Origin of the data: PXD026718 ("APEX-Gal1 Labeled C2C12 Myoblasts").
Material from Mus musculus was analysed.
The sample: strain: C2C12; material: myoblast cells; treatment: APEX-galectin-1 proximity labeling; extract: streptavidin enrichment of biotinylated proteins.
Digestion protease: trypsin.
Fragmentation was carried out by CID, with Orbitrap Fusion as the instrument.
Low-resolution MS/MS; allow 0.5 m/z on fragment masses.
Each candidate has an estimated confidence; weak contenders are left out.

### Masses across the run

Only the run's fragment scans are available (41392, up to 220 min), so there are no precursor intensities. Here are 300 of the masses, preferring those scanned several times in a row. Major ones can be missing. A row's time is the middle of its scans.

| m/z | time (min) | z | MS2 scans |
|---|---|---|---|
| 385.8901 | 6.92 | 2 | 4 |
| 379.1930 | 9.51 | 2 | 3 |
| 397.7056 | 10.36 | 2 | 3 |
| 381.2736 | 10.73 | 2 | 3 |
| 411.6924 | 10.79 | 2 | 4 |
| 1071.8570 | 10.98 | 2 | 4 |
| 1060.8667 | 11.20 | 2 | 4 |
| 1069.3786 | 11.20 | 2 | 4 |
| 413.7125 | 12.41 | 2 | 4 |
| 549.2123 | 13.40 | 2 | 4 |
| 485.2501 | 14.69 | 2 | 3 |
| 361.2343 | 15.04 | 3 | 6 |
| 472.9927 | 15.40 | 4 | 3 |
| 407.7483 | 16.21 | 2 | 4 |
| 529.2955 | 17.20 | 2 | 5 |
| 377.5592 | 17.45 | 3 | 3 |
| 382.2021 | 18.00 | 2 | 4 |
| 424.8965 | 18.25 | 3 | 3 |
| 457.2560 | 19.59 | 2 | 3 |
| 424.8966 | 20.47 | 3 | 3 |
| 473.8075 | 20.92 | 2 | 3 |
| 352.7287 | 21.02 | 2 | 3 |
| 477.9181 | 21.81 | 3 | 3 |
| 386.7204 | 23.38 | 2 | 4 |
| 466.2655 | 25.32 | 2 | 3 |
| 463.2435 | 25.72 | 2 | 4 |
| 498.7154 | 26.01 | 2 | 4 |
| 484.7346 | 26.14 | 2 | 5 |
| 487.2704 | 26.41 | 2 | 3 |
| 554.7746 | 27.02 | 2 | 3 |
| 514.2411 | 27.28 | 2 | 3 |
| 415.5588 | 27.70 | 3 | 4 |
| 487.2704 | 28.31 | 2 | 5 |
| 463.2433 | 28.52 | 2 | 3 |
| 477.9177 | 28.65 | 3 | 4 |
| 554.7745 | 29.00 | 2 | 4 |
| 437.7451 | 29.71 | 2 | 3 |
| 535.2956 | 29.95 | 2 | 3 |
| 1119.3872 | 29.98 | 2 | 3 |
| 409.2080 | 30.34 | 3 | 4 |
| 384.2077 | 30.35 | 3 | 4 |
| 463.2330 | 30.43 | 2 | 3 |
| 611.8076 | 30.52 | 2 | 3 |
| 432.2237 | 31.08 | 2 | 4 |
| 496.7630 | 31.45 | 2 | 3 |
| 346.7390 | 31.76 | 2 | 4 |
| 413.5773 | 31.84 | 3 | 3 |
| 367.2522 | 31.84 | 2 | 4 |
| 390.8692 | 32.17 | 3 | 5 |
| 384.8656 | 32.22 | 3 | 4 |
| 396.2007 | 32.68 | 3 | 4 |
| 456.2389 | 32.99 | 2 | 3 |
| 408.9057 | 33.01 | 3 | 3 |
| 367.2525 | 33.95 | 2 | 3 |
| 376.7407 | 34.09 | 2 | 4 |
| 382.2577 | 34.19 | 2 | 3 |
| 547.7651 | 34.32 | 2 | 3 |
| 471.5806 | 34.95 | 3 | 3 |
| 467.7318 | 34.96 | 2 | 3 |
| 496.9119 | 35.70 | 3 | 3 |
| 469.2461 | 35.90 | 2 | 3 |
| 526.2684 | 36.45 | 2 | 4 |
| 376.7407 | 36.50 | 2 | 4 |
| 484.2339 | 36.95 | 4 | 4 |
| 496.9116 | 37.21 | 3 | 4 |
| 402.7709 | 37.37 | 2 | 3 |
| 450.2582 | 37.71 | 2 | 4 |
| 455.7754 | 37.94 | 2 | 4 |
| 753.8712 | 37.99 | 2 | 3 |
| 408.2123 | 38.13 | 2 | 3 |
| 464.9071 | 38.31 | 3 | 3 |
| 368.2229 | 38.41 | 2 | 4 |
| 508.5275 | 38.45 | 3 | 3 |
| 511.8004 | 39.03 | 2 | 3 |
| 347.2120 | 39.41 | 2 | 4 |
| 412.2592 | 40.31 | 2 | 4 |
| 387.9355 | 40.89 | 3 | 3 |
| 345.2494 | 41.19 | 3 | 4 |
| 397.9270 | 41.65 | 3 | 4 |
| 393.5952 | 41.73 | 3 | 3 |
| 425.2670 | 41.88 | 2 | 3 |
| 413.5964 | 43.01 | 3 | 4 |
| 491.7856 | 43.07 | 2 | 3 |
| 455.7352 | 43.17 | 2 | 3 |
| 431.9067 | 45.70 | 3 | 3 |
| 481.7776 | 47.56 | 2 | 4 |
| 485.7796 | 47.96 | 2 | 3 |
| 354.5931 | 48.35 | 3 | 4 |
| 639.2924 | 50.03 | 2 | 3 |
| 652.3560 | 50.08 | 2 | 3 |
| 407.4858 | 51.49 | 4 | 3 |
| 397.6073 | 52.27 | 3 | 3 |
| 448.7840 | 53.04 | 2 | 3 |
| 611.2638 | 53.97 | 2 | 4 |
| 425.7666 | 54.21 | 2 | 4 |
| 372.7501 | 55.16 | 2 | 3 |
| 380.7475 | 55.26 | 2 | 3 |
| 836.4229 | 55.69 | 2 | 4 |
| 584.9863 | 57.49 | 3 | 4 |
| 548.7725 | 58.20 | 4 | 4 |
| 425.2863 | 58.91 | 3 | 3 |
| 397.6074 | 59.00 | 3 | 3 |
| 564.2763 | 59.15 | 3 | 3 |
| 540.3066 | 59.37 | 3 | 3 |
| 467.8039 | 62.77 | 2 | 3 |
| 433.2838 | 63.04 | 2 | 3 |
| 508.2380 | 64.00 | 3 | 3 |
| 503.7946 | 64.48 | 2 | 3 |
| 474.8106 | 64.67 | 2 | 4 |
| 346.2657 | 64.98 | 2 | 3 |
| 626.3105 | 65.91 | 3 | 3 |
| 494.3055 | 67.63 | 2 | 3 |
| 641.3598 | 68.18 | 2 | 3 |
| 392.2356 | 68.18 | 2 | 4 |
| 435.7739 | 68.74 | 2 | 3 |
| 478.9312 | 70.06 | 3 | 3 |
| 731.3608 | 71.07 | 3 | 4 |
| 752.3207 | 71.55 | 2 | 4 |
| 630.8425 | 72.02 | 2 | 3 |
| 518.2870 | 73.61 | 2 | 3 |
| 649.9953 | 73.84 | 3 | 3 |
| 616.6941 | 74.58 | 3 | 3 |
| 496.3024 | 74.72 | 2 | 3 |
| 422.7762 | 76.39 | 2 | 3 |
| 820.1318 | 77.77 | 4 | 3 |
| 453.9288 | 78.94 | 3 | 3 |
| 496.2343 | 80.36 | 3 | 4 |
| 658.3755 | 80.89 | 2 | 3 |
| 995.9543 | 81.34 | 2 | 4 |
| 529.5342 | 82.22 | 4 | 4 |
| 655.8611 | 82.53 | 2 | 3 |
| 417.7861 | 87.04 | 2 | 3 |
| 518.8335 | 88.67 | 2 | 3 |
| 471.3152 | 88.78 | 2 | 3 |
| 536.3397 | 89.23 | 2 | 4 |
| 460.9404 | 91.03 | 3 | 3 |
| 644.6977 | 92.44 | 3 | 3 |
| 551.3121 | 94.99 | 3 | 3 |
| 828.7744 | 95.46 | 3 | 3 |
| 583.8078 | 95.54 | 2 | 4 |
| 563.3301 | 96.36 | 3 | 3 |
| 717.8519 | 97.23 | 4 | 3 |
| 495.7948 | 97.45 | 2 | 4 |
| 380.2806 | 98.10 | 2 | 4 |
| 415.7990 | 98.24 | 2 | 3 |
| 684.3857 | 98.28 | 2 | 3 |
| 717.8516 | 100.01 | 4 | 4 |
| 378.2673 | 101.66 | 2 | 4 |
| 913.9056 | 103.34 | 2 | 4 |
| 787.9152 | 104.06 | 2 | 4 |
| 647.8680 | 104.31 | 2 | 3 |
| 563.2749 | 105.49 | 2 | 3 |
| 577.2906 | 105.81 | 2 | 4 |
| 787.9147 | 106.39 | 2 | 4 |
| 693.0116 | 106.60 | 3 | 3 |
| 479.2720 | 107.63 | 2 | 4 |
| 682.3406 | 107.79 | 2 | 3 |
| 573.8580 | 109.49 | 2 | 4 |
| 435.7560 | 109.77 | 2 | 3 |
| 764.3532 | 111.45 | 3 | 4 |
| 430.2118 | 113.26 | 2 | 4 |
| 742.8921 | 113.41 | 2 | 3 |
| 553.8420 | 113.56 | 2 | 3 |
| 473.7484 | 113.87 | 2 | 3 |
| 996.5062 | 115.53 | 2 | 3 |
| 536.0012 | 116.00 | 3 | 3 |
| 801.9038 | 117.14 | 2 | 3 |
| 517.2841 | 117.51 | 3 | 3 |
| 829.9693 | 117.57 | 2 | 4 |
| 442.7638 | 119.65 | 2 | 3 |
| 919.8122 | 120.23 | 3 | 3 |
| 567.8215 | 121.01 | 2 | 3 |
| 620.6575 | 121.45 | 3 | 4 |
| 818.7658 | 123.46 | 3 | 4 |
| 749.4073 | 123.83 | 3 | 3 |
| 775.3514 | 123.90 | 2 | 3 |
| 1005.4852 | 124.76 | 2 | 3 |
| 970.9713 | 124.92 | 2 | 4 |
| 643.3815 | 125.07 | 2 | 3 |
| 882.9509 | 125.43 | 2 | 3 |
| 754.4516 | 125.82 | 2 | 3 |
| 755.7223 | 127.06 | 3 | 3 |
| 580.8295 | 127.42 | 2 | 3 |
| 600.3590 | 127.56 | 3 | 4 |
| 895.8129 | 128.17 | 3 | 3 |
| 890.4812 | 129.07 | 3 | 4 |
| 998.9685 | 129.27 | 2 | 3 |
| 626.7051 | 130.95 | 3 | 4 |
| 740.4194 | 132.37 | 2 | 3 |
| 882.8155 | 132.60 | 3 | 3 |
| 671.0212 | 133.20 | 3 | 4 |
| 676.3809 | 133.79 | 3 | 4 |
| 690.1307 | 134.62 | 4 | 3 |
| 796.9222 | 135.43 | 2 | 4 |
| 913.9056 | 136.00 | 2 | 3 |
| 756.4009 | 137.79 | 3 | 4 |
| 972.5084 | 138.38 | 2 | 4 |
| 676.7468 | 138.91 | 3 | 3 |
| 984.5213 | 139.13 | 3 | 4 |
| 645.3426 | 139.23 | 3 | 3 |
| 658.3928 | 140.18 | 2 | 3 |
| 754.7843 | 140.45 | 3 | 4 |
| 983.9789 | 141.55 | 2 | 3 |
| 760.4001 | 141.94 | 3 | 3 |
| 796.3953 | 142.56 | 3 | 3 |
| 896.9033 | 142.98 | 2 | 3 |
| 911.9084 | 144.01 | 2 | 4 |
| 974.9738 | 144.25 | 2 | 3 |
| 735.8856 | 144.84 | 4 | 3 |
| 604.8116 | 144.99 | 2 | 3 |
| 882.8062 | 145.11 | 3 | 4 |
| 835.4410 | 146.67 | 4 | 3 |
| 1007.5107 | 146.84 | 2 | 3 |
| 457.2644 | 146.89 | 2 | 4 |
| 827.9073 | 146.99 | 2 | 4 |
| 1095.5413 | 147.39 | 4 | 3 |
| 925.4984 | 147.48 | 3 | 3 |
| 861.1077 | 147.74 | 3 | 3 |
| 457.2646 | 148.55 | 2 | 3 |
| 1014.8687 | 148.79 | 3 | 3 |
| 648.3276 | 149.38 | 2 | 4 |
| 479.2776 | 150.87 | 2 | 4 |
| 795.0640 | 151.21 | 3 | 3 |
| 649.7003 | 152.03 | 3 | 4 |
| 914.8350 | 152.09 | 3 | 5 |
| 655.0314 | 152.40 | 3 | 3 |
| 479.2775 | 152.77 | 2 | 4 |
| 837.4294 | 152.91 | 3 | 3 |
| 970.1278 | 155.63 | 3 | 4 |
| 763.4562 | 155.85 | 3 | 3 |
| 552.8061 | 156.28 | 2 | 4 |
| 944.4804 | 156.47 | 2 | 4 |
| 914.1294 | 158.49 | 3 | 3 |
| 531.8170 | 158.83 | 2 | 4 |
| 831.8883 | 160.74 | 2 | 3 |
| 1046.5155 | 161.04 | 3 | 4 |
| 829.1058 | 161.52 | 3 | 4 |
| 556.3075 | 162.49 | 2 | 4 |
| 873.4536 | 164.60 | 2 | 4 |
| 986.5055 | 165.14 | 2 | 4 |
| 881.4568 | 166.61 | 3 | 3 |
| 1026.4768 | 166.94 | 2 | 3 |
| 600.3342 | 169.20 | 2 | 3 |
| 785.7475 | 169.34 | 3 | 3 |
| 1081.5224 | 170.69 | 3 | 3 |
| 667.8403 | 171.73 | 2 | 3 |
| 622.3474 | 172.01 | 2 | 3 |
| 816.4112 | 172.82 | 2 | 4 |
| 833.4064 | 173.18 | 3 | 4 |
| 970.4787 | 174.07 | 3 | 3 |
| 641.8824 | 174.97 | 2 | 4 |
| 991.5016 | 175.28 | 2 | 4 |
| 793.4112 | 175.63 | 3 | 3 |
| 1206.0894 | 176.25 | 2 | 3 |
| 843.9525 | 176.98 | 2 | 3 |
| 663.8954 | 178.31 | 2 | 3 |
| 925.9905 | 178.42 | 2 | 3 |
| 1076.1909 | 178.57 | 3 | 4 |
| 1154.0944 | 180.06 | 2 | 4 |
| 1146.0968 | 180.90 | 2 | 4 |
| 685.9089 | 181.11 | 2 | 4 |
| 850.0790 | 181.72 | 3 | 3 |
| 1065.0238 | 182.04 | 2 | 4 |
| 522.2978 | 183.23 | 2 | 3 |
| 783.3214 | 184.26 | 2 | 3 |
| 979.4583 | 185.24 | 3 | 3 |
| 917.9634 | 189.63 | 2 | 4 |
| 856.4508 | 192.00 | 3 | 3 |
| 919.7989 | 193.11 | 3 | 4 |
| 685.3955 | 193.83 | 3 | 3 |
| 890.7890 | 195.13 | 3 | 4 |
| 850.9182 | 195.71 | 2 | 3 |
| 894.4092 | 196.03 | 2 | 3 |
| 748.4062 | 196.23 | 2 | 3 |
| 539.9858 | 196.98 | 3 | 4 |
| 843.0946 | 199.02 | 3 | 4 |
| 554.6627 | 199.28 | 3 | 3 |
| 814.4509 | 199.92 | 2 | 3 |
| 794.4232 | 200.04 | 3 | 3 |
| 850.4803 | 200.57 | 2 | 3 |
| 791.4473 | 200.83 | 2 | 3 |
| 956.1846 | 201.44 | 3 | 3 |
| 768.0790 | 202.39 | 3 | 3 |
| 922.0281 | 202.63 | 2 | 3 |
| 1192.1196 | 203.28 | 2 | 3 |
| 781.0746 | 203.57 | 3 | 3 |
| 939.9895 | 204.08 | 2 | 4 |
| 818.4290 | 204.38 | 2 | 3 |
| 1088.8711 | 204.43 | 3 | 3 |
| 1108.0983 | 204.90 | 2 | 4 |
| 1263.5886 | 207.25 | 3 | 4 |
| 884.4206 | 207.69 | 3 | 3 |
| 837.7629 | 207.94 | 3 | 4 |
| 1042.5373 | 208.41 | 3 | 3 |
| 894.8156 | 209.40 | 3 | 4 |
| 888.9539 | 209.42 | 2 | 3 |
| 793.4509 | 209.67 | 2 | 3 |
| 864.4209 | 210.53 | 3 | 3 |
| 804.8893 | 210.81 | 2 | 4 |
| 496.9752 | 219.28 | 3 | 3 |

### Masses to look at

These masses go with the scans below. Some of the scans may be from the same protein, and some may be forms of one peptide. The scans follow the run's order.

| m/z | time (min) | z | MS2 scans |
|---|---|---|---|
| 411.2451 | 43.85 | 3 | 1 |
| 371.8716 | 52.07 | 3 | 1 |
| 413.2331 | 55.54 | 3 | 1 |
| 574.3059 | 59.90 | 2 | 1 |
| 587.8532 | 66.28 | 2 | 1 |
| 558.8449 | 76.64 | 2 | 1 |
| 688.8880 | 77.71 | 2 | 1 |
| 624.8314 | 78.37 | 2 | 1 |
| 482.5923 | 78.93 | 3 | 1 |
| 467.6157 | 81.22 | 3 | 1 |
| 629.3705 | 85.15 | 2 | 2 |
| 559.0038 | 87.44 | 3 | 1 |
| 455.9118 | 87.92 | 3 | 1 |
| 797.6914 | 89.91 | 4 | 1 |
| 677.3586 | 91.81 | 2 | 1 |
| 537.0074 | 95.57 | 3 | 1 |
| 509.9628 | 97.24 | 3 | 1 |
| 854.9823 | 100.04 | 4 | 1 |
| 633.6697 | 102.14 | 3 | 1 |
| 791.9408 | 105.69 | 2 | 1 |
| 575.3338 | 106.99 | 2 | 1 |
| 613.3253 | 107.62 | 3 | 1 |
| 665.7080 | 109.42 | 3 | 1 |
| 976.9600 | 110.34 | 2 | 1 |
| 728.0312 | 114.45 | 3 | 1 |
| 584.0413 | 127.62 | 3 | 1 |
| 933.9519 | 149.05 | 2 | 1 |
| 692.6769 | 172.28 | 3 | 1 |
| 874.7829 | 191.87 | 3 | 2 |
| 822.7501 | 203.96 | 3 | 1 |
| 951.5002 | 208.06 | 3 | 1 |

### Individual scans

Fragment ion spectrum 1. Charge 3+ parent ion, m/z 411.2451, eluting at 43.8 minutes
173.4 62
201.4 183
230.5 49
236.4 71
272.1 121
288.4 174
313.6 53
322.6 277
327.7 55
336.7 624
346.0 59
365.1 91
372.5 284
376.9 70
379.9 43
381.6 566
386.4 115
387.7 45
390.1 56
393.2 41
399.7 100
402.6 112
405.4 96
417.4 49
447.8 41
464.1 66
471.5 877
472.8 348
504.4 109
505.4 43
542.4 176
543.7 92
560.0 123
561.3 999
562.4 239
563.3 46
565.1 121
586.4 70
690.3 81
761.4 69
Peaks accounted for: 236.4 -> b(2)²⁺, 272.1 -> b(3)²⁺ or y(5)-H2O²⁺, 288.4 -> y(2), 336.7 -> b(4)²⁺, 346.0 -> y(6)²⁺, 365.1 -> b(5)²⁺, 381.6 -> y(7)²⁺, 405.4 -> parent-H2O³⁺, 417.4 -> y(3), 471.5 -> b(2), 472.8 -> b(7)²⁺, 504.4 -> y(4), 505.4 -> y(4) 13C, 542.4 -> b(3), 560.0 -> y(8)²⁺, 561.3 -> y(5), 562.4 -> y(5) 13C, 690.3 -> y(6), 761.4 -> y(7)
Leading candidate: LK[+229.1629]AEGSEIR [almost certain]
From: Protein disulfide-isomerase (P4hb, P09103)

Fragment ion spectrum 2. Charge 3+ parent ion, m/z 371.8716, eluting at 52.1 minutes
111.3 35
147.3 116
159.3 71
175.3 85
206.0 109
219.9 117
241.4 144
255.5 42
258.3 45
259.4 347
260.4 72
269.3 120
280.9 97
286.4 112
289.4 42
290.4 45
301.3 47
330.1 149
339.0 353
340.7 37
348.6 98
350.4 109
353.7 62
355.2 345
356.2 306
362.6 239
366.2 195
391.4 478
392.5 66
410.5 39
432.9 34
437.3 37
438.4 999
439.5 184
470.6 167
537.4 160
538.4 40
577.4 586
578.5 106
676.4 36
Peaks accounted for: 159.3 -> imm. W, 175.3 -> y(1), 219.9 -> b(2)²⁺, 269.3 -> b(3)²⁺, 289.4 -> y(4)²⁺, 290.4 -> y(2), 301.3 -> b(1), 339.0 -> y(5)²⁺, 362.6 -> b(4)²⁺, 366.2 -> parent-H2O³⁺, 391.4 -> y(3), 392.5 -> y(3) 13C, 410.5 -> a(2), 438.4 -> b(2), 439.5 -> b(2) 13C, 470.6 -> b(6)²⁺, 537.4 -> b(3), 538.4 -> b(3) 13C, 577.4 -> y(4), 578.5 -> y(4) 13C, 676.4 -> y(5)
Leading candidate: [+229.1629]-AHVWTDR [almost certain]
From: Matrix remodeling-associated protein 8 (Mxra8, Q9DBV4)

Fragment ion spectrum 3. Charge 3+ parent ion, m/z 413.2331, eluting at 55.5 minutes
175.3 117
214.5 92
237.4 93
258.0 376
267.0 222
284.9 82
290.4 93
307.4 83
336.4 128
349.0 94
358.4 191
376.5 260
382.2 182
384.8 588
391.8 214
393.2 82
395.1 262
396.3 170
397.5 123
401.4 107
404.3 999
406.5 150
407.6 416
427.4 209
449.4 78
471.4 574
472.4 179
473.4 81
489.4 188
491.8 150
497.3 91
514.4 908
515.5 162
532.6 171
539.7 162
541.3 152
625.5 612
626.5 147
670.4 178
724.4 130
Peaks accounted for: 175.3 -> y(1), 258.0 -> y(4)²⁺, 290.4 -> y(2), 307.4 -> y(5)²⁺, 358.4 -> b(1), 406.5 -> b(6)²⁺, 407.6 -> parent-H2O³⁺, 427.4 -> y(3), 471.4 -> b(2), 472.4 -> b(2) 13C, 514.4 -> y(4), 515.5 -> y(4) 13C, 532.6 -> b(8)²⁺, 625.5 -> b(4), 626.5 -> b(4) 13C, 670.4 -> y(6), 724.4 -> b(5)
Leading candidate: [+229.1629]-QLPGVSHDR [almost certain]
From: Matrix remodeling-associated protein 8 (Mxra8, Q9DBV4)

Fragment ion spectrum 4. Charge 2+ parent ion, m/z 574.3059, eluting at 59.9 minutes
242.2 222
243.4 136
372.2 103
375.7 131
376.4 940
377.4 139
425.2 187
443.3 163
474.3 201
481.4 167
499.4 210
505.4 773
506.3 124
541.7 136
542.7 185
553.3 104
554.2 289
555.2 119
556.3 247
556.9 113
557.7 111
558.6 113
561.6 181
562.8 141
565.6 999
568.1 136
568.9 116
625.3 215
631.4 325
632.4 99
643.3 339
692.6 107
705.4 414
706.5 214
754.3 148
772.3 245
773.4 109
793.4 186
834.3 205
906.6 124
Peaks accounted for: 376.4 -> y(1), 377.4 -> y(1) 13C, 425.2 -> b(4)-H2O, 443.3 -> b(4), 474.3 -> y(6)²⁺, 505.4 -> y(2), 506.3 -> y(2) 13C, 554.2 -> b(5)-H2O, 555.2 -> b(5)-H2O 13C, 565.6 -> parent-H2O²⁺, 625.3 -> b(6)-H2O, 643.3 -> b(6), 705.4 -> y(4), 706.5 -> y(4) 13C, 754.3 -> b(7)-H2O, 772.3 -> b(7), 773.4 -> b(7) 13C
Leading candidate: EALEEAEK[+229.1629] [almost certain]
From: Laminin subunit beta-1 (Lamb1, P02469)

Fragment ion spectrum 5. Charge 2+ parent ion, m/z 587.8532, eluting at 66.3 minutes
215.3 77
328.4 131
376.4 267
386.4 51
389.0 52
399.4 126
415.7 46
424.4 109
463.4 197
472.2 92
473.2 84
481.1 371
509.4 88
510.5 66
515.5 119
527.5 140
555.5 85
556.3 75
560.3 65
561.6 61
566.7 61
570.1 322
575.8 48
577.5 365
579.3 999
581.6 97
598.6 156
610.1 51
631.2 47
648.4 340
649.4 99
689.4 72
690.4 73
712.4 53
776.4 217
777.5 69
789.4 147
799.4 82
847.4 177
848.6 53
Peaks accounted for: 215.3 -> b(2), 328.4 -> b(3), 376.4 -> y(1), 389.0 -> y(5)²⁺, 399.4 -> b(4), 424.4 -> y(6)²⁺, 463.4 -> y(2), 481.1 -> y(7)²⁺, 509.4 -> b(5)-H2O, 527.5 -> b(5), 560.3 -> y(3)-NH3, 577.5 -> y(3), 579.3 -> parent-H2O²⁺, 598.6 -> b(6), 648.4 -> y(4), 649.4 -> y(4) 13C, 712.4 -> b(7), 776.4 -> y(5), 777.5 -> y(5) 13C, 799.4 -> b(8), 847.4 -> y(6), 848.6 -> y(6) 13C
Leading candidate: TLLAQANSK[+229.1629] [almost certain]
From: Laminin subunit beta-1 (Lamb1, P02469)

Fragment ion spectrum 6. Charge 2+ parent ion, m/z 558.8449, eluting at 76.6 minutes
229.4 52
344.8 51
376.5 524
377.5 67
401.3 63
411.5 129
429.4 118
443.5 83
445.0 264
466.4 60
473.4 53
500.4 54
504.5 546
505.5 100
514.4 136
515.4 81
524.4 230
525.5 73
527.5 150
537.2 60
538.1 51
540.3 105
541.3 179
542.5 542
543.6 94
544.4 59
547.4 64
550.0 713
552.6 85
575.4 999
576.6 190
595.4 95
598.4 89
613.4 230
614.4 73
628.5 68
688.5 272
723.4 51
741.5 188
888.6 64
Peaks accounted for: 229.4 -> b(2), 344.8 -> y(4)²⁺, 376.5 -> y(1), 377.5 -> y(1) 13C, 429.4 -> b(4), 445.0 -> y(6)²⁺, 500.4 -> y(7)-H2O²⁺, 504.5 -> y(2), 505.5 -> y(2) 13C, 524.4 -> b(5)-H2O, 525.5 -> b(5)-H2O 13C, 542.5 -> b(5), 543.6 -> b(5) 13C, 550.0 -> parent-H2O²⁺, 575.4 -> y(3), 576.6 -> y(3) 13C, 595.4 -> b(6)-H2O, 613.4 -> b(6), 614.4 -> b(6) 13C, 688.5 -> y(4), 723.4 -> b(7)-H2O, 741.5 -> b(7), 888.6 -> y(6)
Leading candidate: VESLIAQK[+229.1629] [almost certain]
From: Laminin subunit beta-1 (Lamb1, P02469)

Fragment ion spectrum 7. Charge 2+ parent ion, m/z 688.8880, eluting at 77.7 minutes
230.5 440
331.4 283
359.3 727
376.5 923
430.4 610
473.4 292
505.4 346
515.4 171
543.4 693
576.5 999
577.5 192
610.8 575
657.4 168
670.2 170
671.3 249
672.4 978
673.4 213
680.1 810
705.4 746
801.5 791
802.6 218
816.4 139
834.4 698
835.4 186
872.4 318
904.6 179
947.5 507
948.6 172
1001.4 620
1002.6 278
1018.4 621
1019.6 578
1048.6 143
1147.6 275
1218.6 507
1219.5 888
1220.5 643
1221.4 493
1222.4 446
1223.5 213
Relative to scan 4, the neutral mass is about 229.16 Da heavier. Shared peaks include that scan's y(1), y(2) and y(4). Moved by the same mass: scan 4's b(4) to 672.4, b(6) to 872.4, b(7) to 1001.4.
Peaks accounted for: 331.4 -> a(1), 359.3 -> b(1), 376.5 -> y(1), 430.4 -> b(2), 505.4 -> y(2), 515.4 -> a(3), 543.4 -> b(3), 576.5 -> y(3), 577.5 -> y(3) 13C, 672.4 -> b(4), 673.4 -> b(4) 13C, 680.1 -> parent-H2O²⁺, 705.4 -> y(4), 801.5 -> b(5), 802.6 -> b(5) 13C, 816.4 -> y(5)-H2O, 834.4 -> y(5), 835.4 -> y(5) 13C, 872.4 -> b(6), 947.5 -> y(6), 948.6 -> y(6) 13C, 1001.4 -> b(7), 1002.6 -> b(7) 13C, 1018.4 -> y(7)
Leading candidate: [+229.1629]-EALEEAEK[+229.1629] [almost certain]
From: Laminin subunit beta-1 (Lamb1, P02469)

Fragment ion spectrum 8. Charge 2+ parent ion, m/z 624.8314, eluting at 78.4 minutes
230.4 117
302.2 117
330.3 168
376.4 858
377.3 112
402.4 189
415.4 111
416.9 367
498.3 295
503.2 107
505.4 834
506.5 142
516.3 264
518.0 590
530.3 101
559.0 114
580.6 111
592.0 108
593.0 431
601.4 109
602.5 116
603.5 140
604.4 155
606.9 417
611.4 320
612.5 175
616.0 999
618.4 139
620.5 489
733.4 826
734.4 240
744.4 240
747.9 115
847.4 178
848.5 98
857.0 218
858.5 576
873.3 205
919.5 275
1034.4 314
Peaks accounted for: 302.2 -> a(3), 330.3 -> b(3), 376.4 -> y(1), 377.3 -> y(1) 13C, 498.3 -> b(5)-H2O, 505.4 -> y(2), 506.5 -> y(2) 13C, 516.3 -> b(5), 518.0 -> y(7)²⁺, 602.5 -> y(3)-H2O, 611.4 -> b(6)-H2O, 616.0 -> parent-H2O²⁺, 620.5 -> y(3), 733.4 -> y(4), 734.4 -> y(4) 13C, 744.4 -> b(7), 873.3 -> b(8), 919.5 -> y(6), 1034.4 -> y(7)
Leading candidate: TLDGELDEK[+229.1629] [almost certain]
From: Laminin subunit beta-1 (Lamb1, P02469)

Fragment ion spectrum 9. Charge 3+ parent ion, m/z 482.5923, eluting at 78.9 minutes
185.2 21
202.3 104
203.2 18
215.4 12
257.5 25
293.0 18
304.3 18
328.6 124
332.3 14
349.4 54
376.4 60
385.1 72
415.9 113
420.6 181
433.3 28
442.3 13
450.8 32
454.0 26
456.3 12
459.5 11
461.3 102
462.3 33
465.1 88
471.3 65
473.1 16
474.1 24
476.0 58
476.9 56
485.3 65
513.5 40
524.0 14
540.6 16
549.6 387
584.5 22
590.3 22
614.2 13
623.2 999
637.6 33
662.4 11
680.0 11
Peaks accounted for: 185.2 -> b(2)-NH3, 202.3 -> b(2), 328.6 -> y(4)²⁺, 349.4 -> b(3), 376.4 -> y(1), 385.1 -> y(5)²⁺, 415.9 -> y(9)³⁺, 420.6 -> y(6)²⁺, 461.3 -> b(4)-NH3, 462.3 -> b(4)-NH3 13C, 513.5 -> y(2), 549.6 -> y(8)²⁺, 584.5 -> y(3), 590.3 -> b(5)-NH3, 623.2 -> y(9)²⁺, 637.6 -> y(4)-H2O
Leading candidate: SNFEEALAAHK[+229.1629] [almost certain]
From: Protein disulfide-isomerase (P4hb, P09103)

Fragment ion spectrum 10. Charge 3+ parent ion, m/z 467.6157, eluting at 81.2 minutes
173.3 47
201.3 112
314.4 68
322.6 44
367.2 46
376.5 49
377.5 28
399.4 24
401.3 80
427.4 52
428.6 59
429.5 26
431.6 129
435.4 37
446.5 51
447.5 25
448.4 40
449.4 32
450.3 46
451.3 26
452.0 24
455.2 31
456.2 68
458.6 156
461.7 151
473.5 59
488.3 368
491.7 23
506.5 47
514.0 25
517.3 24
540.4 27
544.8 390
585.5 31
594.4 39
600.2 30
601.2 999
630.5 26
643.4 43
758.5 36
Peaks accounted for: 173.3 -> a(2), 201.3 -> b(2), 314.4 -> b(3), 427.4 -> b(4), 431.6 -> y(5)²⁺, 461.7 -> parent-H2O³⁺, 488.3 -> y(6)²⁺, 540.4 -> b(5), 544.8 -> y(7)²⁺, 601.2 -> y(8)²⁺
Leading candidate: AELLLEEAK[+229.1629]R [highly likely]
From: Laminin subunit beta-1 (Lamb1, P02469)

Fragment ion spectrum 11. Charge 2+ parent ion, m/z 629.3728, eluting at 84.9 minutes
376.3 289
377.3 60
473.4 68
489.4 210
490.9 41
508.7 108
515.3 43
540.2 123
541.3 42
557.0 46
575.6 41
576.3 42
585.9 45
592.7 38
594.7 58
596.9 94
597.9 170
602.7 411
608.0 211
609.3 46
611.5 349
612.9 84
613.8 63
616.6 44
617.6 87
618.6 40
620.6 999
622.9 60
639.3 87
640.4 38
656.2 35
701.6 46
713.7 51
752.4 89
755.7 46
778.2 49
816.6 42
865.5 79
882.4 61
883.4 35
Peaks accounted for: 376.3 -> y(1), 377.3 -> y(1) 13C, 489.4 -> y(2), 508.7 -> y(7)²⁺, 540.2 -> b(5)-NH3, 541.3 -> b(5)-NH3 13C, 602.7 -> y(3), 620.6 -> parent-H2O²⁺, 639.3 -> b(6)-NH3, 640.4 -> b(6)-NH3 13C, 656.2 -> b(6), 701.6 -> y(4), 752.4 -> b(7)-NH3, 816.6 -> y(5), 865.5 -> b(8)-NH3, 882.4 -> b(8), 883.4 -> b(8) 13C
Leading candidate: QNAQDVLLK[+229.1629] [almost certain]
From: Laminin subunit beta-1 (Lamb1, P02469)

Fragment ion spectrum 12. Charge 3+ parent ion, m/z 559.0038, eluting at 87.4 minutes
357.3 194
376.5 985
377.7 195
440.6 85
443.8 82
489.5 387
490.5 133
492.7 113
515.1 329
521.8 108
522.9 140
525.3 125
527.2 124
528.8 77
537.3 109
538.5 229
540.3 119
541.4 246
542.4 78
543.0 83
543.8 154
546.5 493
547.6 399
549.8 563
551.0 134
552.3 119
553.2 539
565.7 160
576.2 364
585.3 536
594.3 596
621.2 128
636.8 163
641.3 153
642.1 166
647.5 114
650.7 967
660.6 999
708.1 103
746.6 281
Peaks accounted for: none made
Leading candidate: unassigned

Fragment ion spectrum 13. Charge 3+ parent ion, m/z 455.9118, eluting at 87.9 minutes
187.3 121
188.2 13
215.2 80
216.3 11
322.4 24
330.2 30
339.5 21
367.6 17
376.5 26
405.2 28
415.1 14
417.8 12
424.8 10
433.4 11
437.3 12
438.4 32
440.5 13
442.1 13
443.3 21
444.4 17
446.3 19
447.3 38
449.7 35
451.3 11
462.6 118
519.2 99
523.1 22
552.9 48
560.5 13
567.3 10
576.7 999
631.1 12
Peaks accounted for: 187.3 -> a(2), 215.2 -> b(2), 322.4 -> y(2), 330.2 -> b(3), 405.2 -> y(4)²⁺, 443.3 -> b(4), 462.6 -> y(5)²⁺, 519.2 -> y(6)²⁺, 523.1 -> b(7)²⁺, 576.7 -> y(7)²⁺
Leading candidate: DVDLDK[+229.1629]EFR [almost certain]
From: Matrix remodeling-associated protein 8 (Mxra8, Q9DBV4)

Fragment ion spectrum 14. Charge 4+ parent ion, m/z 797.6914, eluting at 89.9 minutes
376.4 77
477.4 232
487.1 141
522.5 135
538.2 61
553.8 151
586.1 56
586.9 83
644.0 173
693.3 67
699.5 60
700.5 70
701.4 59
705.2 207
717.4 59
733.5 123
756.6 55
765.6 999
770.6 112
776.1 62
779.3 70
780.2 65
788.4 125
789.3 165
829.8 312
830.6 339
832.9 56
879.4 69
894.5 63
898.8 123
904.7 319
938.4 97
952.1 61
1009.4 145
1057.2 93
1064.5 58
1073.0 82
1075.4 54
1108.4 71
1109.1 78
Peaks accounted for: 376.4 -> y(1), 477.4 -> y(2), 487.1 -> b(6)²⁺, 522.5 -> b(7)²⁺, 553.8 -> y(11)³⁺, 586.9 -> b(8)²⁺, 644.0 -> b(9)²⁺, 693.3 -> y(4), 705.2 -> b(14)³⁺, 756.6 -> b(11)-H2O²⁺, 765.6 -> b(11)²⁺, 770.6 -> b(16)³⁺, 829.8 -> y(11)²⁺, 879.4 -> y(6), 894.5 -> y(12)²⁺, 904.7 -> b(20)³⁺, 938.4 -> b(21)³⁺ or y(21)-H2O³⁺, 1009.4 -> y(14)²⁺, 1057.2 -> b(14)²⁺, 1073.0 -> y(15)²⁺, 1075.4 -> y(8)
Leading candidate: [+229.1629]-KPYQLIAQDNEPEK[+229.1629]PVADSETK[+229.1629] [more likely than not] / K[+229.1629]PYQLIAQDNEPEK[+229.1629]PVADSETK[+229.1629] [less likely]
Positional isomers that this scan does not fully resolve.
From: Excitatory amino acid transporter 1 (Slc1a3, P56564)

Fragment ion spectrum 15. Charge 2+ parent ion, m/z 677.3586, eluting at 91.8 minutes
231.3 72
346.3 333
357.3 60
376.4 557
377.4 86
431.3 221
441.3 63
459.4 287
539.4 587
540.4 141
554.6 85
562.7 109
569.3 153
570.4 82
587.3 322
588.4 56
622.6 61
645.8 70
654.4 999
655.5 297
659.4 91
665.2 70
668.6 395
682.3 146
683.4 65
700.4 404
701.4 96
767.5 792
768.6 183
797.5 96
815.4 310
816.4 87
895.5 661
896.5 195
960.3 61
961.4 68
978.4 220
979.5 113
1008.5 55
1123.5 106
Peaks accounted for: 231.3 -> b(2), 346.3 -> b(3), 376.4 -> y(1), 377.4 -> y(1) 13C, 431.3 -> a(4), 441.3 -> b(4)-H2O, 459.4 -> b(4), 539.4 -> y(2), 540.4 -> y(2) 13C, 562.7 -> y(7)²⁺, 569.3 -> b(5)-H2O, 587.3 -> b(5), 588.4 -> b(5) 13C, 654.4 -> y(3), 655.5 -> y(3) 13C, 668.6 -> parent-H2O²⁺, 682.3 -> b(6)-H2O, 700.4 -> b(6), 701.4 -> b(6) 13C, 767.5 -> y(4), 768.6 -> y(4) 13C, 797.5 -> b(7)-H2O, 815.4 -> b(7), 816.4 -> b(7) 13C, 895.5 -> y(5), 896.5 -> y(5) 13C, 960.3 -> b(8)-H2O, 961.4 -> b(8)-NH3, 978.4 -> b(8), 979.5 -> b(8) 13C, 1008.5 -> y(6), 1123.5 -> y(7)
Leading candidate: TEDIQLDYK[+229.1629] [almost certain]
From: Matrix remodeling-associated protein 8 (Mxra8, Q9DBV4)

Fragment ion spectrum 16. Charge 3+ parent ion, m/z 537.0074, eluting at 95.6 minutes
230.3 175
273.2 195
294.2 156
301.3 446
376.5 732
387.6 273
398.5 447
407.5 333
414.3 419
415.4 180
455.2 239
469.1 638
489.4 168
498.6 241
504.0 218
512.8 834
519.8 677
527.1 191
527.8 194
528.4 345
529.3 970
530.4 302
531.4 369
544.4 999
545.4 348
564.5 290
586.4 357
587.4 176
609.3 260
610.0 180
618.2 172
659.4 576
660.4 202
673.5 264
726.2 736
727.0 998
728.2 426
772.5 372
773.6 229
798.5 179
Peaks accounted for: 376.5 -> y(1), 387.6 -> b(2)²⁺, 469.1 -> b(3)²⁺, 489.4 -> y(2), 512.8 -> b(4)²⁺, 531.4 -> parent-H2O³⁺, 586.4 -> y(3), 673.5 -> y(4)
Leading candidate: [+229.1629]-K[+229.1629]WYSPIK[+229.1629] [almost certain]
From: Anthrax toxin receptor 1 (Antxr1, Q9CZ52)

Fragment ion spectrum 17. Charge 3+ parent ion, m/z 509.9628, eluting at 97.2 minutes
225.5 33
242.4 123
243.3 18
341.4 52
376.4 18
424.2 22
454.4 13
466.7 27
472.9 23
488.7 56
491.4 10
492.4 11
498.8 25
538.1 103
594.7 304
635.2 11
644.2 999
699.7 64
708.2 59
Peaks accounted for: 242.4 -> b(2), 341.4 -> b(3), 376.4 -> y(1), 454.4 -> b(4), 488.7 -> y(6)²⁺, 538.1 -> y(7)²⁺, 594.7 -> y(8)²⁺, 644.2 -> y(9)²⁺, 708.2 -> y(10)²⁺
Leading candidate: IQVLVEADHFK[+229.1629] [almost certain]
From: Galectin-3 (Lgals3, P16110)

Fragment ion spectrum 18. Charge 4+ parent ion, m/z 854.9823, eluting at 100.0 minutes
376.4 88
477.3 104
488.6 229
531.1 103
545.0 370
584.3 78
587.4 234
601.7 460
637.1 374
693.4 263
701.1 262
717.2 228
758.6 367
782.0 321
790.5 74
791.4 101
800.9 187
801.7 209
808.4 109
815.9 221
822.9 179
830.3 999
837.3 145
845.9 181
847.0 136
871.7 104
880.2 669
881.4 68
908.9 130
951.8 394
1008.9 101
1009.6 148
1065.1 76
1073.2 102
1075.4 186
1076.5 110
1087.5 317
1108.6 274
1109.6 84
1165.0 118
Peaks accounted for: 376.4 -> y(1), 477.3 -> y(2), 488.6 -> b(4)²⁺, 545.0 -> b(5)²⁺, 587.4 -> b(1), 601.7 -> b(6)²⁺, 637.1 -> b(7)²⁺, 693.4 -> y(4), 701.1 -> b(8)²⁺, 717.2 -> y(9)²⁺, 758.6 -> b(9)²⁺, 790.5 -> y(5)-H2O, 791.4 -> y(5)-NH3, 808.4 -> y(5), 830.3 -> y(11)²⁺, 880.2 -> b(11)²⁺, 908.9 -> b(18)³⁺, 951.8 -> y(13)²⁺, 1073.2 -> y(15)²⁺, 1075.4 -> y(8), 1076.5 -> y(8) 13C, 1108.6 -> y(16)²⁺, 1165.0 -> y(17)²⁺
Leading candidate: [+229.1629]-K[+229.1629]PYQLIAQDNEPEK[+229.1629]PVADSETK[+229.1629] [almost certain]
From: Excitatory amino acid transporter 1 (Slc1a3, P56564)

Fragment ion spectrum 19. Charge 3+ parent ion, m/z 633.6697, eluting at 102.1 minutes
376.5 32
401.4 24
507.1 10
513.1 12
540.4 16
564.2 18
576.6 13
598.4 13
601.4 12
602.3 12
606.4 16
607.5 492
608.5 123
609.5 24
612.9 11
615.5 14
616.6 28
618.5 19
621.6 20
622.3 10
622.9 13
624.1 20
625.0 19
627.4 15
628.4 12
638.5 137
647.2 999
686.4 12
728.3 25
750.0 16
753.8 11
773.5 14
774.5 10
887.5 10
Peaks accounted for: 401.4 -> y(3), 607.5 -> b(3) or b(9)²⁺, 647.2 -> y(12)²⁺
Leading candidate: [+229.1629]-YVDPGNHNSGIDLLR [almost certain]
From: Claudin domain-containing protein 1 (Cldnd1, Q9CQX5)

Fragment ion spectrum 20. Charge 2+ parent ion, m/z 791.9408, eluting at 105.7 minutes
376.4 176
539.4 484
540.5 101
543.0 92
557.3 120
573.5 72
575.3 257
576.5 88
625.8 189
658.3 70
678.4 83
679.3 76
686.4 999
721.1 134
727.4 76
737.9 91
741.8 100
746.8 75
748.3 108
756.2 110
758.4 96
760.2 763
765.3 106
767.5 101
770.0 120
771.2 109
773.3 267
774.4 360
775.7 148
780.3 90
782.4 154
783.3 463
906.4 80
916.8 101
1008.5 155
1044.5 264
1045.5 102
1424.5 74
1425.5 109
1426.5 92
Relative to scan 15, the neutral mass is about 229.16 Da heavier. Recurring here: that scan's y(1), y(2), y(4) and y(6). Shifted by that mass: that scan's b(3) to 575.3, b(7) to 1044.5.
Peaks accounted for: 376.4 -> y(1), 539.4 -> y(2), 540.5 -> y(2) 13C, 557.3 -> b(3)-H2O, 575.3 -> b(3), 576.5 -> b(3) 13C, 767.5 -> y(4), 783.3 -> parent-H2O²⁺, 1008.5 -> y(6), 1044.5 -> b(7), 1045.5 -> b(7) 13C
Leading candidate: [+229.1629]-TEDIQLDYK[+229.1629] [highly likely]
From: Matrix remodeling-associated protein 8 (Mxra8, Q9DBV4)

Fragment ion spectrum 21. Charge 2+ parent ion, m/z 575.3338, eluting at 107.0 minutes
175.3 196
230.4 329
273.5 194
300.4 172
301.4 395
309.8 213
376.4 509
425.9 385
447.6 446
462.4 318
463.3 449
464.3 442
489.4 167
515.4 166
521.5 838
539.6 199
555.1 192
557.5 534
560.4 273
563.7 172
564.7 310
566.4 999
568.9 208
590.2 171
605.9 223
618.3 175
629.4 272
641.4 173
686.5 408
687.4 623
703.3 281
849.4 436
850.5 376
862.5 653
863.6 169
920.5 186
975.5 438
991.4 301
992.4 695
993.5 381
Peaks accounted for: 175.3 -> y(1), 515.4 -> y(4)-NH3, 521.5 -> b(3), 566.4 -> parent-H2O²⁺, 618.3 -> b(4), 629.4 -> y(5), 686.5 -> y(6), 849.4 -> y(7), 862.5 -> b(6), 863.6 -> b(6) 13C, 975.5 -> b(7)
Leading candidate: [+229.1629]-AYGPPFLR [almost certain]
From: Matrix remodeling-associated protein 8 (Mxra8, Q9DBV4)

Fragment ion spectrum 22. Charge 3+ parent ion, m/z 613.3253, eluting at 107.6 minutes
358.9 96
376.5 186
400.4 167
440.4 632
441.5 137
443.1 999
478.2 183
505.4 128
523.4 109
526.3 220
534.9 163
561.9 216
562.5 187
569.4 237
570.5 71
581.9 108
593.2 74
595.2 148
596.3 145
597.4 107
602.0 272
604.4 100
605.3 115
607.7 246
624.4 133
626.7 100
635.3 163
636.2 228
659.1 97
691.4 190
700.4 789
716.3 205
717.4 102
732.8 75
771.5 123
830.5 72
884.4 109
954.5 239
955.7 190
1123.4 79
Peaks accounted for: 358.9 -> y(6)²⁺, 440.4 -> y(4), 441.5 -> y(4) 13C, 443.1 -> y(8)²⁺, 478.2 -> b(8)²⁺, 526.3 -> b(9)²⁺, 561.9 -> b(10)²⁺, 569.4 -> y(5), 570.5 -> y(5) 13C, 635.3 -> b(11)²⁺, 700.4 -> b(12)²⁺, 716.3 -> y(6), 717.4 -> y(6) 13C, 884.4 -> y(8), 954.5 -> b(8)
Leading candidate: VFHLQVTEPAFEPPAR [highly likely]
From: Matrix remodeling-associated protein 8 (Mxra8, Q9DBV4)

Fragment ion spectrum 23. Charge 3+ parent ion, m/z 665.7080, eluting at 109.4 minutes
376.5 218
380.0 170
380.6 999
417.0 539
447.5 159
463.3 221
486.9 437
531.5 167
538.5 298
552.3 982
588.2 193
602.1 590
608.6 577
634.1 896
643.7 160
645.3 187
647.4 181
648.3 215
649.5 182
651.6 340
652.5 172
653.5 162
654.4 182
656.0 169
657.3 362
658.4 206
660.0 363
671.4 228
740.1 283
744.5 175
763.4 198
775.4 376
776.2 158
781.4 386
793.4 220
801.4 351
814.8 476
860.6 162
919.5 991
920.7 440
Peaks accounted for: 380.6 -> b(3)²⁺, 486.9 -> b(5)²⁺, 552.3 -> b(6)²⁺, 602.1 -> b(7)²⁺, 647.4 -> y(6)-NH3, 660.0 -> parent-H2O³⁺, 740.1 -> b(9)²⁺, 775.4 -> b(10)²⁺, 793.4 -> y(7), 860.6 -> b(12)²⁺
Leading candidate: [+229.1629]-GK[+229.1629]DVNMVEFAVATR [almost certain]
From: Matrix remodeling-associated protein 8 (Mxra8, Q9DBV4)

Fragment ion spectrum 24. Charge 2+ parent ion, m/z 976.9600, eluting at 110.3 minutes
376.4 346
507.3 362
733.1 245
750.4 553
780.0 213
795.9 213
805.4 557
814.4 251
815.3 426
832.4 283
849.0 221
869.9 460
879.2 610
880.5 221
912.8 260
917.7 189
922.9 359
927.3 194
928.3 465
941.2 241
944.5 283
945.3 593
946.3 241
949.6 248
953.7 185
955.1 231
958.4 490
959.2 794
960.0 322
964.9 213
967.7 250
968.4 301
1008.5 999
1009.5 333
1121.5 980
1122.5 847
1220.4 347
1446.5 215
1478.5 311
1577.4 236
Peaks accounted for: 376.4 -> y(1), 507.3 -> y(2), 733.1 -> b(7), 750.4 -> y(4), 805.4 -> y(12)²⁺, 814.4 -> b(8)-H2O, 815.3 -> b(8)-NH3, 832.4 -> b(8), 869.9 -> y(13)²⁺, 879.2 -> y(5), 927.3 -> b(9)-H2O, 945.3 -> b(9), 946.3 -> b(9) 13C, 967.7 -> parent-H2O²⁺, 1008.5 -> y(6), 1009.5 -> y(6) 13C, 1121.5 -> y(7), 1122.5 -> y(7) 13C, 1220.4 -> y(8), 1446.5 -> b(13), 1478.5 -> y(11), 1577.4 -> b(14)
Leading candidate: DVEMGNSVIEENEMK[+229.1629] [almost certain]
From: Excitatory amino acid transporter 1 (Slc1a3, P56564)

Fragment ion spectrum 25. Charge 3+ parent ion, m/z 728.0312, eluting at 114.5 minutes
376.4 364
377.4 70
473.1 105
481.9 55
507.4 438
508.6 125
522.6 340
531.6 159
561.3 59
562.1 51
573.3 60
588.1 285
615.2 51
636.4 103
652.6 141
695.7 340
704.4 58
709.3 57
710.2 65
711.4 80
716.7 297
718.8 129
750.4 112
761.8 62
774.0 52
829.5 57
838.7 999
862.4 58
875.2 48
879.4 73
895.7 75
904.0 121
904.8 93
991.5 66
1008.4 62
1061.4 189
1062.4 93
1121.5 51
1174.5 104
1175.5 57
Against scan 24, this peptide measures about 229.17 Da heavier. The peaks in common include that scan's y(1), y(2), y(4), y(5), y(6) and y(7). Moved by the same mass: scan 24's b(8) to 1061.4, b(9) to 1174.5.
Peaks accounted for: 376.4 -> y(1), 377.4 -> y(1) 13C, 481.9 -> b(7)²⁺, 507.4 -> y(2), 508.6 -> y(2) 13C, 522.6 -> b(8)-H2O²⁺, 531.6 -> b(8)²⁺, 561.3 -> y(7)²⁺, 573.3 -> b(3), 588.1 -> b(9)²⁺, 636.4 -> y(3), 652.6 -> b(10)²⁺, 704.4 -> b(4), 711.4 -> y(10)²⁺, 716.7 -> b(11)²⁺, 750.4 -> y(4), 774.0 -> b(12)²⁺, 829.5 -> b(13)-H2O²⁺, 838.7 -> b(13)²⁺, 862.4 -> y(5)-NH3, 875.2 -> b(6), 879.4 -> y(5), 904.0 -> b(14)²⁺, 991.5 -> y(6)-NH3, 1008.4 -> y(6), 1061.4 -> b(8), 1062.4 -> b(8) 13C, 1121.5 -> y(7), 1174.5 -> b(9), 1175.5 -> b(9) 13C
Leading candidate: [+229.1629]-DVEMGNSVIEENEMK[+229.1629] [almost certain]
From: Excitatory amino acid transporter 1 (Slc1a3, P56564)

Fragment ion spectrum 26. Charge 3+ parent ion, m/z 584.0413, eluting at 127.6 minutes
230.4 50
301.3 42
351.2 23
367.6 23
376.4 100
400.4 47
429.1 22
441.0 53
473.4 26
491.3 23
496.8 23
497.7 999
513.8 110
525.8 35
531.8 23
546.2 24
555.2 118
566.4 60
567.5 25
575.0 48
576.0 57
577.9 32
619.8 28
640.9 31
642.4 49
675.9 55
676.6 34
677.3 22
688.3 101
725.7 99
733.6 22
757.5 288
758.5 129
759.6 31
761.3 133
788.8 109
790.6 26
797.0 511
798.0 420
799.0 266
Peaks accounted for: 301.3 -> b(1), 376.4 -> y(1), 400.4 -> b(2), 497.7 -> y(4)²⁺, 555.2 -> y(5)²⁺, 642.4 -> b(4), 675.9 -> y(7)²⁺, 688.3 -> b(8)²⁺, 725.7 -> y(8)²⁺, 733.6 -> y(2), 757.5 -> b(5), 758.5 -> b(5) 13C
Leading candidate: [+229.1629]-AVLEDIFK[+229.1629]K[+229.1629] [almost certain]
From: Peptidyl-prolyl cis-trans isomerase FKBP7 (Fkbp7, O54998)

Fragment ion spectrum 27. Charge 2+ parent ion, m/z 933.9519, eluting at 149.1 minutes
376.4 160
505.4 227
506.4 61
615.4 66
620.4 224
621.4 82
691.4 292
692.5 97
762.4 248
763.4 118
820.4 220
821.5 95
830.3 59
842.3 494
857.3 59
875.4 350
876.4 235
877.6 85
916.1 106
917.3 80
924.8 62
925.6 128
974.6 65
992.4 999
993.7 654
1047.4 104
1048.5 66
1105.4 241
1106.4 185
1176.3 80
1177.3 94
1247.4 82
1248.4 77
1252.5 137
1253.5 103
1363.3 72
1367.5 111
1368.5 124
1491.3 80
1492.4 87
Peaks accounted for: 376.4 -> y(1), 505.4 -> y(2), 506.4 -> y(2) 13C, 615.4 -> b(5), 620.4 -> y(3), 621.4 -> y(3) 13C, 691.4 -> y(4), 692.5 -> y(4) 13C, 762.4 -> b(6), 763.4 -> b(6) 13C, 820.4 -> y(5), 821.5 -> y(5) 13C, 842.3 -> y(12)²⁺, 857.3 -> b(7)-H2O, 875.4 -> b(7), 876.4 -> b(7) 13C, 877.6 -> y(13)²⁺, 924.8 -> parent-H2O²⁺, 974.6 -> y(7)-H2O, 992.4 -> y(7), 1047.4 -> b(9), 1048.5 -> b(9) 13C, 1105.4 -> y(8), 1106.4 -> y(8) 13C, 1176.3 -> b(10), 1247.4 -> b(11), 1248.4 -> b(11) 13C, 1252.5 -> y(9), 1253.5 -> y(9) 13C, 1367.5 -> y(10)
Leading candidate: IAWEDFLGDEADEK[+229.1629] [almost certain]
From: Claudin domain-containing protein 1 (Cldnd1, Q9CQX5)

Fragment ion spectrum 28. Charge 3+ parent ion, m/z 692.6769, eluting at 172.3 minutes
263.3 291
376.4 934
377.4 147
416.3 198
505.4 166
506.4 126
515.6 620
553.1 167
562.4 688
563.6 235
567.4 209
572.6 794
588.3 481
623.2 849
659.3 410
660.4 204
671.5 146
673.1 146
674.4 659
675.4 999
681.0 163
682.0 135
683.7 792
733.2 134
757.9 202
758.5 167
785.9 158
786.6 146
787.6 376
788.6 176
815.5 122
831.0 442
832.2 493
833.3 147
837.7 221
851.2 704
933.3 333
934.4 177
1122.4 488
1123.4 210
Peaks accounted for: 376.4 -> y(1), 377.4 -> y(1) 13C, 416.3 -> b(3), 515.6 -> y(6)²⁺ or b(9)-H2O²⁺, 562.4 -> y(2), 563.6 -> y(2) 13C, 572.6 -> y(7)²⁺ or b(10)²⁺, 623.2 -> y(8)²⁺, 675.4 -> y(3), 733.2 -> b(6), 757.9 -> b(13)²⁺, 786.6 -> y(4)-NH3, 787.6 -> y(11)²⁺, 831.0 -> y(12)²⁺, 832.2 -> b(7), 833.3 -> b(7) 13C, 851.2 -> b(14)²⁺, 933.3 -> b(8), 934.4 -> b(8) 13C
Leading candidate: [+42.0106]-MEISDDVTNPEQLWK[+229.1629] [almost certain]
From: STEAP1 protein (Steap1, Q9CWR7)

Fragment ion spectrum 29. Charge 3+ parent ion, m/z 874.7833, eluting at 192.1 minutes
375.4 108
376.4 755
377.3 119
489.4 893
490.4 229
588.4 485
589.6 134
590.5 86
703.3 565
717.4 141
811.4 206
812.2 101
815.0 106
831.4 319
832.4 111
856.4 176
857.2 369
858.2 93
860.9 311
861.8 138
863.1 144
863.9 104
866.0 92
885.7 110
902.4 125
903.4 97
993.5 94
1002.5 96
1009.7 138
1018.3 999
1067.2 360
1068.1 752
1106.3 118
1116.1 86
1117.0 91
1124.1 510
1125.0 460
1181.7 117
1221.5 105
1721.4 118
Peaks accounted for: 375.4 -> b(3), 376.4 -> y(1), 377.3 -> y(1) 13C, 489.4 -> y(2), 490.4 -> y(2) 13C, 588.4 -> y(3), 589.6 -> y(3) 13C, 717.4 -> y(4), 811.4 -> b(15)²⁺, 831.4 -> y(5), 832.4 -> y(5) 13C, 860.9 -> b(16)²⁺, 902.4 -> y(6), 993.5 -> b(9), 1009.7 -> y(17)²⁺, 1018.3 -> b(19)²⁺, 1067.2 -> b(20)²⁺, 1106.3 -> b(10), 1124.1 -> b(21)²⁺, 1221.5 -> b(11)
Leading candidate: NFLTEDSADLDSIEAVANEVLK[+229.1629] [almost certain]
From: Laminin subunit beta-1 (Lamb1, P02469)

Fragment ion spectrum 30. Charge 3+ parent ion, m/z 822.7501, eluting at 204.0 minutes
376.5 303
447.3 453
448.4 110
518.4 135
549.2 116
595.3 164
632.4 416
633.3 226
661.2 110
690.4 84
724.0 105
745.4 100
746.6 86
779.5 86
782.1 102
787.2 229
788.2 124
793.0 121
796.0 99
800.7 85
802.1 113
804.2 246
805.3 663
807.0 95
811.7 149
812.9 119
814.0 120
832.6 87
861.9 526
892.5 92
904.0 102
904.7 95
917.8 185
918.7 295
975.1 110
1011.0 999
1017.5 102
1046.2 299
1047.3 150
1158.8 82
Peaks accounted for: none made
Leading candidate: none found

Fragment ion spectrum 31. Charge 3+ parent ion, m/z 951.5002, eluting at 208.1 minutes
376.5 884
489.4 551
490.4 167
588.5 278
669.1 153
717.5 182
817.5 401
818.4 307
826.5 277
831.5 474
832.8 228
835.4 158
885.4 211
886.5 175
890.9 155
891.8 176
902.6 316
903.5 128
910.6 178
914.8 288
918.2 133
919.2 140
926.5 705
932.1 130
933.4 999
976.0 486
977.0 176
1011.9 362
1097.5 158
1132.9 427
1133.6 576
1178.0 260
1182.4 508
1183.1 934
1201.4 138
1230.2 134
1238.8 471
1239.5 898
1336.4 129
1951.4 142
Against scan 29, the neutral mass is about 230.15 Da heavier. Recurring here: that scan's y(1), y(2), y(3), y(4), y(5) and y(6). Shifted by that mass, divided by the ion's charge: scan 29's b(15)²⁺ to 926.5, b(16)²⁺ to 976.0, b(19)²⁺ to 1132.9, b(20)²⁺ to 1182.4, b(21)²⁺ to 1239.5.
Peaks accounted for: 376.5 -> y(1), 489.4 -> y(2), 490.4 -> y(2) 13C, 588.5 -> y(3), 669.1 -> b(10)²⁺, 717.5 -> y(4), 817.5 -> b(5)-H2O or b(13)-H2O²⁺, 826.5 -> b(13)²⁺, 831.5 -> y(5), 835.4 -> b(5), 890.9 -> b(14)²⁺, 902.6 -> y(6), 903.5 -> y(6) 13C, 926.5 -> b(15)²⁺, 976.0 -> b(16)²⁺, 1011.9 -> b(17)²⁺, 1132.9 -> b(19)²⁺, 1182.4 -> b(20)²⁺, 1230.2 -> b(21)-H2O²⁺, 1239.5 -> b(21)²⁺
Leading candidate: [+229.1629]-N[+0.9840]FLTEDSADLDSIEAVANEVLK[+229.1629] [more likely than not]
From: Laminin subunit beta-1 (Lamb1, P02469), if the peptide is right

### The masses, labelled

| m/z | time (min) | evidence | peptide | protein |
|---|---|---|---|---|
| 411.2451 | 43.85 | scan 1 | LK[+229.1629]AEGSEIR | P4hb |
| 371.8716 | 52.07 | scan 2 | [+229.1629]-AHVWTDR | Mxra8 |
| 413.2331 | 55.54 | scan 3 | [+229.1629]-QLPGVSHDR | Mxra8 |
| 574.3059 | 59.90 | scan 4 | EALEEAEK[+229.1629] | Lamb1 |
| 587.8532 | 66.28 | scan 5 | TLLAQANSK[+229.1629] | Lamb1 |
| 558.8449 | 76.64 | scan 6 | VESLIAQK[+229.1629] | Lamb1 |
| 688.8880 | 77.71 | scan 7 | [+229.1629]-EALEEAEK[+229.1629] | Lamb1 |
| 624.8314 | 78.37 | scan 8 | TLDGELDEK[+229.1629] | Lamb1 |
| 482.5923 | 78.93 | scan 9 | SNFEEALAAHK[+229.1629] | P4hb |
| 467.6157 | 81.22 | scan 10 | AELLLEEAK[+229.1629]R | Lamb1 |
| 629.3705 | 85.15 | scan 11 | QNAQDVLLK[+229.1629] | Lamb1 |
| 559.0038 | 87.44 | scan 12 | unlabelled | - |
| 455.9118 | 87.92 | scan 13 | DVDLDK[+229.1629]EFR | Mxra8 |
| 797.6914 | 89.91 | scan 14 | [+229.1629]-KPYQLIAQDNEPEK[+229.1629]PVADSETK[+229.1629] (site uncertain) | Slc1a3 |
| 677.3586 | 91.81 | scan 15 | TEDIQLDYK[+229.1629] | Mxra8 |
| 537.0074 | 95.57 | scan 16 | [+229.1629]-K[+229.1629]WYSPIK[+229.1629] | Antxr1 |
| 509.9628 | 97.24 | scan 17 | IQVLVEADHFK[+229.1629] | Lgals3 |
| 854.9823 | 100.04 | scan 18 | [+229.1629]-K[+229.1629]PYQLIAQDNEPEK[+229.1629]PVADSETK[+229.1629] | Slc1a3 |
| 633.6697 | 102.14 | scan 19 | [+229.1629]-YVDPGNHNSGIDLLR | Cldnd1 |
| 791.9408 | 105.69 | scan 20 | [+229.1629]-TEDIQLDYK[+229.1629] | Mxra8 |
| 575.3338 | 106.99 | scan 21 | [+229.1629]-AYGPPFLR | Mxra8 |
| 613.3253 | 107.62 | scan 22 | VFHLQVTEPAFEPPAR | Mxra8 |
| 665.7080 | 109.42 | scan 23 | [+229.1629]-GK[+229.1629]DVNMVEFAVATR | Mxra8 |
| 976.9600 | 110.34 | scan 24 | DVEMGNSVIEENEMK[+229.1629] | Slc1a3 |
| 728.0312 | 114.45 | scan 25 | [+229.1629]-DVEMGNSVIEENEMK[+229.1629] | Slc1a3 |
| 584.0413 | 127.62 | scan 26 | [+229.1629]-AVLEDIFK[+229.1629]K[+229.1629] | Fkbp7 |
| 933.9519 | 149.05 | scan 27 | IAWEDFLGDEADEK[+229.1629] | Cldnd1 |
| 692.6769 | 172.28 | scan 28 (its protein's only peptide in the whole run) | [+42.0106]-MEISDDVTNPEQLWK[+229.1629] | Steap1 (rests on one peptide) |
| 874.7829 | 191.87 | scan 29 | NFLTEDSADLDSIEAVANEVLK[+229.1629] | Lamb1 |
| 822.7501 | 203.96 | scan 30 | unlabelled | - |
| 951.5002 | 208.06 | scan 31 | [+229.1629]-N[+0.9840]FLTEDSADLDSIEAVANEVLK[+229.1629] (uncertain) | Lamb1, if the peptide is right |

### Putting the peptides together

- Scans 1 and 9: 2 peptides of Protein disulfide-isomerase (P4hb, P09103). These scans cover residues 34-44 and 72-80 of its 509 residues.
- Scans 2, 3, 13, 15, 20, 21, 22 and 23: 7 peptides of Matrix remodeling-associated protein 8 (Mxra8, Q9DBV4). These scans cover residues 189-195, 209-217, 232-239, 285-300, 382-395, 402-410 and 429-437 of its 442 residues.
- Scans 4, 5, 6, 7, 8, 10, 11 and 29: 7 peptides of Laminin subunit beta-1 (Lamb1, P02469). These scans cover residues 1477-1485, 1509-1530, 1571-1580, 1597-1604, 1689-1697, 1701-1708 and 1728-1736 of its 1786 residues. Scan 31 may belong here too.
- Scans 14, 18, 24 and 25: 2 peptides of Excitatory amino acid transporter 1 (Slc1a3, P56564). These scans cover residues 506-542 of its 543 residues.
- Scans 19 and 27: 2 peptides of Claudin domain-containing protein 1 (Cldnd1, Q9CQX5). These scans cover residues 49-62 and 119-133 of its 253 residues.